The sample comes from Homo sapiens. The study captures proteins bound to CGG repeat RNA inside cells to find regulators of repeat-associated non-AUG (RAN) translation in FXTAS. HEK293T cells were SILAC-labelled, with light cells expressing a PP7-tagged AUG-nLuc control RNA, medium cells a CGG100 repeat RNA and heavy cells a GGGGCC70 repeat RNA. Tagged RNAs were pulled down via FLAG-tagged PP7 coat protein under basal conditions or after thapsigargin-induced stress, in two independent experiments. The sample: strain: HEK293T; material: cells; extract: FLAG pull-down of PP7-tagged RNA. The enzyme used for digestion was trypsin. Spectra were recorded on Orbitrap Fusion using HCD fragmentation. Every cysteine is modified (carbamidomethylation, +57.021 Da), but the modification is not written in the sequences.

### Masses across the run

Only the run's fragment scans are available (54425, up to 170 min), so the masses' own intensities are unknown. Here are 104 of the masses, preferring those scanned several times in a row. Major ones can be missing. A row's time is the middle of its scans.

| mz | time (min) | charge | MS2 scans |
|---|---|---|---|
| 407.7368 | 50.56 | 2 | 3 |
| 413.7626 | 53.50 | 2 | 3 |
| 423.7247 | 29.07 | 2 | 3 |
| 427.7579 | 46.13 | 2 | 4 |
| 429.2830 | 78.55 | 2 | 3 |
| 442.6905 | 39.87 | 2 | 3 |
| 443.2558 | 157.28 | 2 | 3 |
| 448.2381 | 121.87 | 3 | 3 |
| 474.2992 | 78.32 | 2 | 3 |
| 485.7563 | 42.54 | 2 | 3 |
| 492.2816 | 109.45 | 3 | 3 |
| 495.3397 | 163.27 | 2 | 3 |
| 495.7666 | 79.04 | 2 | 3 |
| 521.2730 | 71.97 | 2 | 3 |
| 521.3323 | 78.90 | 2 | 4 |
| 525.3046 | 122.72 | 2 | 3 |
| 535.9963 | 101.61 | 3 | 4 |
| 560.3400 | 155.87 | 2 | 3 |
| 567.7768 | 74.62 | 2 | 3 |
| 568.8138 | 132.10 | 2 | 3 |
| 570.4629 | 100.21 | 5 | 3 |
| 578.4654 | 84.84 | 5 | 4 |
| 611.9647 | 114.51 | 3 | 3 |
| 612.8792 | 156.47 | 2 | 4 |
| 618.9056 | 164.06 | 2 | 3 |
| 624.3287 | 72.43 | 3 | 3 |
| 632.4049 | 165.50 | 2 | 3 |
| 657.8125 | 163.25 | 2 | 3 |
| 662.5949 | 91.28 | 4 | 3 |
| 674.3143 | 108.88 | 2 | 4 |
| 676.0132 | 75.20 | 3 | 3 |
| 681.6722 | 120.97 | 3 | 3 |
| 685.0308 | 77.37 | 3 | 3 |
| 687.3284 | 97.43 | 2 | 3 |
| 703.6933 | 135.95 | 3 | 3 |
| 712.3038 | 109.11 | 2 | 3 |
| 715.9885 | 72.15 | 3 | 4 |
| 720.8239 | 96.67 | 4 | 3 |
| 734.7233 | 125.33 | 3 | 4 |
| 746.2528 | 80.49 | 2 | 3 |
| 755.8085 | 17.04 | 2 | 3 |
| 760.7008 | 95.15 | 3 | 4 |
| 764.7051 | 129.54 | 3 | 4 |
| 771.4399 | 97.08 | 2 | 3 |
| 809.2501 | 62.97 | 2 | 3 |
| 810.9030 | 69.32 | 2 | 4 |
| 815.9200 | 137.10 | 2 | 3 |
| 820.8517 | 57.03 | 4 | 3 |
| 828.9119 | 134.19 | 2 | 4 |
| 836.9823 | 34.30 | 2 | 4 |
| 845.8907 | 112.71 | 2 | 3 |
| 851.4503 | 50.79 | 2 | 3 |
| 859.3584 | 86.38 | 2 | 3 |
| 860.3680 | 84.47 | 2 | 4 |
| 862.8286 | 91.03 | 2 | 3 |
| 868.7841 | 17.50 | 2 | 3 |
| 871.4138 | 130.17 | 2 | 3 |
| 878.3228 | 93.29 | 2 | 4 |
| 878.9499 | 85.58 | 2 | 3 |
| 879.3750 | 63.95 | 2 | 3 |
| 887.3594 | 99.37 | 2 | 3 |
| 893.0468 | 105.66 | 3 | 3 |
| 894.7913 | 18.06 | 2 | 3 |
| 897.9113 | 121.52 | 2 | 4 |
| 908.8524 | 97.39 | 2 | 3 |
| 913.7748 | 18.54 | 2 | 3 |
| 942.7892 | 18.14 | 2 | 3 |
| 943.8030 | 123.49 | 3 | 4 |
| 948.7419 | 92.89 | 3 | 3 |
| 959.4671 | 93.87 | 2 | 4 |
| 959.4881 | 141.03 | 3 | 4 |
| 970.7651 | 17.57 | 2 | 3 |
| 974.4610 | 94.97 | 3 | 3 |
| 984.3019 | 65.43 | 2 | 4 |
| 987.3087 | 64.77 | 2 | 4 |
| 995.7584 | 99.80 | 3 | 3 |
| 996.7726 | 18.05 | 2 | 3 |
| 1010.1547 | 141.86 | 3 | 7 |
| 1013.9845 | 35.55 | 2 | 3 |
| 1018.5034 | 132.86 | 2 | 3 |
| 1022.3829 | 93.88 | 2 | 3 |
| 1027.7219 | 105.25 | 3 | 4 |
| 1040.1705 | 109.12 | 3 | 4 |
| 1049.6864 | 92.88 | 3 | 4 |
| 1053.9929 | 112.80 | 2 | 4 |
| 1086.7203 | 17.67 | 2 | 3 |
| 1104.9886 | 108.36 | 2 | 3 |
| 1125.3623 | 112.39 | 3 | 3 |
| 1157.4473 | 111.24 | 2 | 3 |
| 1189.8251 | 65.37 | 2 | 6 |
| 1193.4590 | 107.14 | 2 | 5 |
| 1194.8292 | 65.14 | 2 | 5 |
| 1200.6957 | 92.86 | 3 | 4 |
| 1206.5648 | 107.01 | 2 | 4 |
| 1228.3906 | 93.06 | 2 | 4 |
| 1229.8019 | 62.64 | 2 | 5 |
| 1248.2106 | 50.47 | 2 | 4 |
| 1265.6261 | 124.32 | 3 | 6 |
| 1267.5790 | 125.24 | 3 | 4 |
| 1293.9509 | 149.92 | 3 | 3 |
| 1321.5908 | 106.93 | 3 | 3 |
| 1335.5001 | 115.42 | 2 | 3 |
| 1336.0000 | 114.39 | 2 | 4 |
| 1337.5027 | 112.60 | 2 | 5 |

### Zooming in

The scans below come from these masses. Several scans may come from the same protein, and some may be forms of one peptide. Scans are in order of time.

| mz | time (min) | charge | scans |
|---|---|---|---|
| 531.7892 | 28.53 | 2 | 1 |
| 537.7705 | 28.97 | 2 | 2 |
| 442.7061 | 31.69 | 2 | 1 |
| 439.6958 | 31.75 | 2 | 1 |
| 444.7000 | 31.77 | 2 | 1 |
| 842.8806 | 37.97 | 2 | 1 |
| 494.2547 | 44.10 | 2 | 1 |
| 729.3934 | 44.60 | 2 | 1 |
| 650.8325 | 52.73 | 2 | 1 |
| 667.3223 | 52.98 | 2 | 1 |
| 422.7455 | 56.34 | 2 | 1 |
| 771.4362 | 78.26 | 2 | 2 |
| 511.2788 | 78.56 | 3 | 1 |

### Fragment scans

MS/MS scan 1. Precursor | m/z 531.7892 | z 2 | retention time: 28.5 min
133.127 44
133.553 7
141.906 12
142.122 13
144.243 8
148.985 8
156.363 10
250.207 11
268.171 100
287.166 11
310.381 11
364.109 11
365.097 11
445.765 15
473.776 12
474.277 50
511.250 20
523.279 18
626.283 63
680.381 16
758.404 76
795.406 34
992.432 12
Assignments: y2 (268.171) | b3-18 (287.166) | y7^2+ (445.765) | y8^2+ (474.277) | parent-17^2+ (523.279) | y5 (626.283) | b6 (680.381) | y6 (758.404) | b7 (795.406)
Putative peptide: DGK(+4.03)K(+4.03)DQDSR(+6.02) 99%

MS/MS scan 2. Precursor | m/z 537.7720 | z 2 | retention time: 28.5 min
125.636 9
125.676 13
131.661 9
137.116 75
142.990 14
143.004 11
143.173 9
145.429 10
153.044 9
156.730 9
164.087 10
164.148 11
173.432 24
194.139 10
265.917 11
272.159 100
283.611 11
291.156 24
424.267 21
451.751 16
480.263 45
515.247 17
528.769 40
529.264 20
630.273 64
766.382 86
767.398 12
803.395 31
Assignments: int GK(+8.01) (194.139) | y2 (272.159) | b3-18 (291.156) | y7^2+ (451.751) | y8^2+ (480.263) | y4 (515.247) | parent-18^2+ (528.769) | parent-17^2+ (529.264) | y5 (630.273) | y6 (766.382) | b7 (803.395)
Putative peptide: DGK(+8.01)K(+8.01)DQDSR(+10.01) 99%

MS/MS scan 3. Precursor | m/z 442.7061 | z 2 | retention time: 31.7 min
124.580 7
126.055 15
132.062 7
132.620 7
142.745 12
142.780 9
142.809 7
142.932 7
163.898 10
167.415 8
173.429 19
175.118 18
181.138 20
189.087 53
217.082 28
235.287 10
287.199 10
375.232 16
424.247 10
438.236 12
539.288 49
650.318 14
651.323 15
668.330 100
Assignments: y1 (181.138) | a2 (189.087) | b2 (217.082) | y3 (438.236) | y4 (539.288) | y5-18 (650.318) | y5 (668.330)
Putative peptide: SEETQER(+6.02) 99%

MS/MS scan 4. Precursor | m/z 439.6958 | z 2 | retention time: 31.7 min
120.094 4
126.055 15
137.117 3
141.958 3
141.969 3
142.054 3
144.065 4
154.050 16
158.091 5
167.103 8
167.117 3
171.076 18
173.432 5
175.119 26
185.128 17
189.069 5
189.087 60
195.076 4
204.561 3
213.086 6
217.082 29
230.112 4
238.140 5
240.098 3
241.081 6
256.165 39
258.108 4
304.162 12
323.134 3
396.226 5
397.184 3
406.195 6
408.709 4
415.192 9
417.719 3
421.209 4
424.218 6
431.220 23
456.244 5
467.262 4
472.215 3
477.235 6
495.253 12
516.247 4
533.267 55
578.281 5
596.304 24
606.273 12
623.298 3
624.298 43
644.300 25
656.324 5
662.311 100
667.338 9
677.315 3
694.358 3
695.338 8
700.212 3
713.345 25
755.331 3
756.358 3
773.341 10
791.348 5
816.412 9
Compared with scan 3, this peptide measures about 6.02 Da lighter. Shared peaks include that scan's b2. Moved by the same mass: that scan's y1 to 175.119, y4 to 533.267, y5 to 662.311.
Assignments: y1-17 (158.091) | y1 (175.119) | a2 (189.087) | b2 (217.082) | int TQ (230.112) | int QE-18 (240.098) | int QE (258.108) | y2 (304.162) | y3-17 (415.192) | y4 (533.267) | y5-18 (644.300) | y5 (662.311) | y6-18 (773.341) | y6 (791.348)
Putative peptide: SEETQER 95%

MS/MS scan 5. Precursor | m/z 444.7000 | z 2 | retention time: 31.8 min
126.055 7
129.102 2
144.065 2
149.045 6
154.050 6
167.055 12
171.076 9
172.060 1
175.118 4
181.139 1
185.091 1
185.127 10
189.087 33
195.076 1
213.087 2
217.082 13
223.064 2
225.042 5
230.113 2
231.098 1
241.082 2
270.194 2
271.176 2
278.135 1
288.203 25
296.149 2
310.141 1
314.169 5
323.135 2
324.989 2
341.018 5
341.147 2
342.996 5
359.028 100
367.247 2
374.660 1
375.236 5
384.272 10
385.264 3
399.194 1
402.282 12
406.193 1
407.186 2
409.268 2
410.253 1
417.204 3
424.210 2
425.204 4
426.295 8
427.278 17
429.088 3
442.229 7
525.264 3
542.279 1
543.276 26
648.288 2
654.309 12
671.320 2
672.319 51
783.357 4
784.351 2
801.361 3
Against scan 4, this peptide measures about 10.01 Da heavier. The peaks in common include scan 4's b2. Moved by the same mass: scan 4's y1 to 185.127, y2 to 314.169, y4 to 543.276, y5 to 672.319, y6 to 801.361.
Assignments: y1 (185.127) | a2 (189.087) | b2 (217.082) | y2 (314.169) | y3-17 (425.204) | y3 (442.229) | y4-18 (525.264) | y4 (543.276) | y5-18 (654.309) | y5 (672.319) | y6-18 (783.357) | y6 (801.361)
Putative peptide: SEETQER(+10.01) 99%

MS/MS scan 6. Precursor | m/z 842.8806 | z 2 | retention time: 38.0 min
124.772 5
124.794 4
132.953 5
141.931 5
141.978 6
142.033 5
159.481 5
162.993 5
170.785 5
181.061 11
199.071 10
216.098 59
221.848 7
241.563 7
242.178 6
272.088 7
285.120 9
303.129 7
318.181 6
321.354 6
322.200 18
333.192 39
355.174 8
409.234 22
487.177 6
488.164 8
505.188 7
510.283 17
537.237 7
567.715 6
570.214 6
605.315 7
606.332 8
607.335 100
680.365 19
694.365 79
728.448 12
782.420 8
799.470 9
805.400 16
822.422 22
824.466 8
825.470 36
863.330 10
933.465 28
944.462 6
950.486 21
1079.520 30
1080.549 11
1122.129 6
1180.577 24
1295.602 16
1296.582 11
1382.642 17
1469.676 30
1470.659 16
Assignments: b2-17 (199.071) | b2 (216.098) | b3-18 (285.120) | b3 (303.129) | y4 (322.200) | y5 (409.234) | b5-18 (487.177) | b5-17 (488.164) | b5 (505.188) | y6 (510.283) | y7 (607.335) | y8 (694.365) | y9-17 (805.400) | y9 (822.422) | b8 (863.330) | y10-17 (933.465) | y10 (950.486) | y11 (1079.520) | y12 (1180.577) | y13 (1295.602) | y14 (1382.642) | y15 (1469.676)
Putative peptide: SQSSDTEQQSPTSGGGK(+4.03) 99%

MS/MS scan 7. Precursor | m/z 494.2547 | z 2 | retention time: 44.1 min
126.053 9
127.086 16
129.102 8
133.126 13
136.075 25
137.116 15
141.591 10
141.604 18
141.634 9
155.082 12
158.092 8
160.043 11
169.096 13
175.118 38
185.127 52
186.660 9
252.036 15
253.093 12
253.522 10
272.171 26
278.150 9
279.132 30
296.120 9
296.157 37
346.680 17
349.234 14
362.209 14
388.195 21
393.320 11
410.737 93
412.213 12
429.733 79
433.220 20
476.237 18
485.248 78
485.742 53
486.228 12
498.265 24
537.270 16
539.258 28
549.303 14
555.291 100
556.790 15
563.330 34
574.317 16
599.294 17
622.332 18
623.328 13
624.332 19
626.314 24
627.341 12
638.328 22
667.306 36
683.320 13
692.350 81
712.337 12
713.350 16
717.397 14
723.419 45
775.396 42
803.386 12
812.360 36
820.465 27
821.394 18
Assignments: y1 (185.127) | y4^2+ (278.150) | b2-17 (279.132) | b2 (296.157) | y5^2+ (346.680) | y6^2+ (429.733) | b3 (433.220) | parent-18^2+ (485.248) | parent-17^2+ (485.742) | y4 (555.291) | b5-18 (599.294) | y5 (692.350) | b6 (803.386)
Putative peptide: ER(+10.01)HPSWR(+10.01) 95%

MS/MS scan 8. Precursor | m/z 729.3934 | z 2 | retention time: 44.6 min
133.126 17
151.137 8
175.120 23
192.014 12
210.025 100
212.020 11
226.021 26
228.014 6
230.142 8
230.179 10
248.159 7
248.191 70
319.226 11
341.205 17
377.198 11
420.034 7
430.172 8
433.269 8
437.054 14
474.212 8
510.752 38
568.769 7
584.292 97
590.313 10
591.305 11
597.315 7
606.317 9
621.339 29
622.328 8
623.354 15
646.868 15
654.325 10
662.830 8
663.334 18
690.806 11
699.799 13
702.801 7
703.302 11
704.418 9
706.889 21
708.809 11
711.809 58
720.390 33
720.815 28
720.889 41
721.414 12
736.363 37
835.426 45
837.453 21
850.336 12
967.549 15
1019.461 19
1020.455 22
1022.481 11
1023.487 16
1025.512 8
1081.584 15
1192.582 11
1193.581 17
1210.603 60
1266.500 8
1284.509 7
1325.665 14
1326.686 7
Assignments: y1-18 (133.126) | y1 (151.137) | b2-18 (230.142) | y2-18 (230.179) | y2 (248.191) | y3 (319.226) | b3 (377.198) | y4 (433.269) | b4-17 (474.212) | y11-17^2+ (597.315) | y6 (621.339) | b5 (623.354) | b12^2+ (654.325) | y12^2+ (663.334) | b6-18 (704.418) | parent-18^2+ (720.390) | parent-17^2+ (720.889) | y7 (736.363) | y8 (835.426) | b7 (837.453) | y9 (967.549) | b9 (1025.512) | y10 (1081.584) | b11-18 (1192.582) | b11-17 (1193.581) | b11 (1210.603) | y12 (1325.665)
Putative peptide: K(+4.03)DENK(+4.03)VDGMNAPK(+4.03) 99%

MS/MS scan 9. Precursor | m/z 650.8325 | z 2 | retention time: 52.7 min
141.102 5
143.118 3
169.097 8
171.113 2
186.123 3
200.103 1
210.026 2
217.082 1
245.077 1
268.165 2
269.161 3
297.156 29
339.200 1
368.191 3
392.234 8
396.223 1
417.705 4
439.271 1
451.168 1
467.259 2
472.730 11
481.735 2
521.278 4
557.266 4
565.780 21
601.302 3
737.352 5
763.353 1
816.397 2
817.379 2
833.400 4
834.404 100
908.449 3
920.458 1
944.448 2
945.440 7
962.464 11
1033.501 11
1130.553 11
Assignments: int AP-28 (141.102) | a2 (143.118) | int AP (169.097) | b2 (171.113) | int AQ (200.103) | int SE (217.082) | b3 (268.165) | int PAQ (297.156) | b4 (339.200) | int APAQ (368.191) | y4 (392.234) | y8^2+ (417.705) | b5 (467.259) | y9-18^2+ (472.730) | y9^2+ (481.735) | y5 (521.278) | y11-17^2+ (557.266) | y11^2+ (565.780) | y12^2+ (601.302) | y7 (737.352) | y8-18 (816.397) | y8-17 (817.379) | y8 (834.404) | y9-18 (944.448) | y9-17 (945.440) | y9 (962.464) | y10 (1033.501) | y11 (1130.553)
Putative peptide: VAPAQPSEEGPGR(+6.02) 99%

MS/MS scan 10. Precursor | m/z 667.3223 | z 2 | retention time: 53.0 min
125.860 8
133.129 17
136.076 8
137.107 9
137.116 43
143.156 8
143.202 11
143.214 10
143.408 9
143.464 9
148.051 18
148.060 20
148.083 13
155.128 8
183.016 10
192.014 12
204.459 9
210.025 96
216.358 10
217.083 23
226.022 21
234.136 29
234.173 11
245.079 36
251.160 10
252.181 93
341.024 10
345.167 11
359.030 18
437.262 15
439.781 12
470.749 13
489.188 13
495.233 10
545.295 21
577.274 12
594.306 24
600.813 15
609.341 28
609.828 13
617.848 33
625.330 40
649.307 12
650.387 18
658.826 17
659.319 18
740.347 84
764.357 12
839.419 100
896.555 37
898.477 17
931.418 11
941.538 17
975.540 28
Assignments: y1-18 (137.116) | y1 (155.128) | a2 (217.083) | y2-18 (234.173) | b2 (245.079) | int NK(+8.01) (251.160) | y2 (252.181) | y4 (437.262) | b4 (495.233) | y10^2+ (545.295) | b5-17 (577.274) | b5 (594.306) | y11-18^2+ (600.813) | y6 (625.330) | parent-17^2+ (658.826) | y7 (740.347) | y8 (839.419) | y9 (975.540)
Putative peptide: DENK(+8.01)VDGMNAPK(+8.01) 99%

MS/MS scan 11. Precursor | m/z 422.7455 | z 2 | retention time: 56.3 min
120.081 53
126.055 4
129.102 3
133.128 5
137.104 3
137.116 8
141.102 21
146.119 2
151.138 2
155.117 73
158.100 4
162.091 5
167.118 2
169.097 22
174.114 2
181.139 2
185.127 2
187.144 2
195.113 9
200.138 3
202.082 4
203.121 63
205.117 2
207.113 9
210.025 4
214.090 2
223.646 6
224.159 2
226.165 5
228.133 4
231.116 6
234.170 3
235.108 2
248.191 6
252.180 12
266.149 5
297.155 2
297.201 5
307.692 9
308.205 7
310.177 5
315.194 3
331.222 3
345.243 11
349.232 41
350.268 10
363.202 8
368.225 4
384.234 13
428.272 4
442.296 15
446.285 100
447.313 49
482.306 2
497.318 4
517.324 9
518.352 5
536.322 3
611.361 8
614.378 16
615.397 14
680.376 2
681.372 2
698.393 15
Assignments: y1-18 (137.116) | a2 (203.121) | y4^2+ (223.646) | b2 (231.116) | y2-18 (234.170) | y2 (252.180) | int PAP (266.149) | y6^2+ (307.692) | y3-18 (331.222) | y3 (349.232) | int PAPP (363.202) | y4-18 (428.272) | y4 (446.285) | y5 (517.324) | y6 (614.378)
Putative peptide: VMPAPPPK(+8.01) 99%

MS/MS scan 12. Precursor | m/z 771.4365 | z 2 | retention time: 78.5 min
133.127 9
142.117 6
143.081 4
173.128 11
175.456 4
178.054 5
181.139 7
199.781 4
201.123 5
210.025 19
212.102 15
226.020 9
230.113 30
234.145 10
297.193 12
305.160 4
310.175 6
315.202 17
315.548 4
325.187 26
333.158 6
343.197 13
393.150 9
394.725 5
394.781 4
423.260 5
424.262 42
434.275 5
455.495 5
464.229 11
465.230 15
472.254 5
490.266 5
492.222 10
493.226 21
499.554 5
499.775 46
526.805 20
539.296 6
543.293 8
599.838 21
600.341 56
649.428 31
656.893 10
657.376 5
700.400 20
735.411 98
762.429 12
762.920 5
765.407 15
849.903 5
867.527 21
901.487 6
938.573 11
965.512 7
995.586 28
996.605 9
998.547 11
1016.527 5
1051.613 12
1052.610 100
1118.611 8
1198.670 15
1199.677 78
Assignments: b2 (143.081) | int SI-28 (173.128) | y1 (181.139) | int SI (201.123) | b3-18 (212.102) | b3 (230.113) | a4 (315.202) | b4-18 (325.187) | int FGGA (333.158) | b4 (343.197) | y4 (424.262) | b5-18 (472.254) | b5 (490.266) | y11^2+ (526.805) | y12^2+ (600.341) | y14^2+ (700.400) | y7 (735.411) | parent-18^2+ (762.429) | parent-17^2+ (762.920) | y8 (867.527) | y9 (938.573) | y10 (995.586) | y11 (1052.610) | b12 (1118.611) | y12 (1199.677)
Putative peptide: AASIFGGAK(+4.03)PVDTAAR(+6.02) 99%

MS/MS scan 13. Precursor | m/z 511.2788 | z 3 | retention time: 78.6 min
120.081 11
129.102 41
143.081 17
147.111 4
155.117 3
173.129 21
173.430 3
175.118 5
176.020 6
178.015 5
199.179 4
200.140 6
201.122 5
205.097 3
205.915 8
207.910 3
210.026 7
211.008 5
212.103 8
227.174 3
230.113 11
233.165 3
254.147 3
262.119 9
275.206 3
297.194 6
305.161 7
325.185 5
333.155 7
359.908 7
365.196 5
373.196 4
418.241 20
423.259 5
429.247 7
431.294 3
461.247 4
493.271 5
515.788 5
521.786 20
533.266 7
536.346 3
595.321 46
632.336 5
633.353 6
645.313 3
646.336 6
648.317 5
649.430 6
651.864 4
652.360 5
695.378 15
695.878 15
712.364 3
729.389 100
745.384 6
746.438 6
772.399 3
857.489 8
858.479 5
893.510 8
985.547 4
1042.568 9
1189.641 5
Compared with scan 12, this peptide measures about 10.04 Da lighter. Shared peaks include scan 12's b2 and b3. Moved by the same mass, divided by the ion's charge: that scan's y8 to 857.489, y10 to 985.547, y11 to 1042.568, y11^2+ to 521.786, y12 to 1189.641.
Assignments: immonium F (120.081) | b2 (143.081) | int SI-28 (173.129) | y1 (175.118) | int AK (200.140) | int SI (201.122) | int FG (205.097) | b3-18 (212.103) | b3 (230.113) | int FGG (262.119) | int AKP (297.194) | b4-18 (325.185) | int FGGA (333.155) | y7^2+ (365.196) | y4 (418.241) | y8^2+ (429.247) | y10^2+ (493.271) | y11^2+ (521.786) | y5 (533.266) | y12^2+ (595.321) | y6 (632.336) | y13^2+ (651.864) | y13^2+ isotope (652.360) | y14^2+ (695.378) | y14^2+ isotope (695.878) | y7-17 (712.364) | y7 (729.389) | y8 (857.489) | y10 (985.547) | y11 (1042.568) | y12 (1189.641)
Putative peptide: AASIFGGAKPVDTAAR 99%

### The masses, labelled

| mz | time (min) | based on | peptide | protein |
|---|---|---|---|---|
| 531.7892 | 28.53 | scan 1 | DGK(+4.03)K(+4.03)DQDSR(+6.02) | EIF4B |
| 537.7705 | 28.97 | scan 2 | DGK(+8.01)K(+8.01)DQDSR(+10.01) | EIF4B |
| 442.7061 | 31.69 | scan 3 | SEETQER(+6.02) | EIF4B |
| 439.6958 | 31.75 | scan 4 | SEETQER | EIF4B |
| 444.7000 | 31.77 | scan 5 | SEETQER(+10.01) | EIF4B |
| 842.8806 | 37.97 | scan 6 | SQSSDTEQQSPTSGGGK(+4.03) | EIF4B |
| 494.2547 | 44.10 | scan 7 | ER(+10.01)HPSWR(+10.01) | EIF4B |
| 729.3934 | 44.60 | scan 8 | K(+4.03)DENK(+4.03)VDGMNAPK(+4.03) | EIF4B |
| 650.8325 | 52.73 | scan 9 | VAPAQPSEEGPGR(+6.02) | EIF4B |
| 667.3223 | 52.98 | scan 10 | DENK(+8.01)VDGMNAPK(+8.01) | EIF4B |
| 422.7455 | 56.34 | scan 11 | VMPAPPPK(+8.01) | EIF4B |
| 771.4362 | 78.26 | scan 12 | AASIFGGAK(+4.03)PVDTAAR(+6.02) | EIF4B |
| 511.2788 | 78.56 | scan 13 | AASIFGGAKPVDTAAR | EIF4B |

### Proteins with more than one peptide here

- Scans 1, 2, 3, 4, 5, 6, 7, 8, 9, 10, 11, 12 and 13: 9 peptides of Eukaryotic translation initiation factor 4B (EIF4B, P23588). These scans cover residues 357-372, 402-415, 473-480, 495-537 and 563-571 of its 611 residues.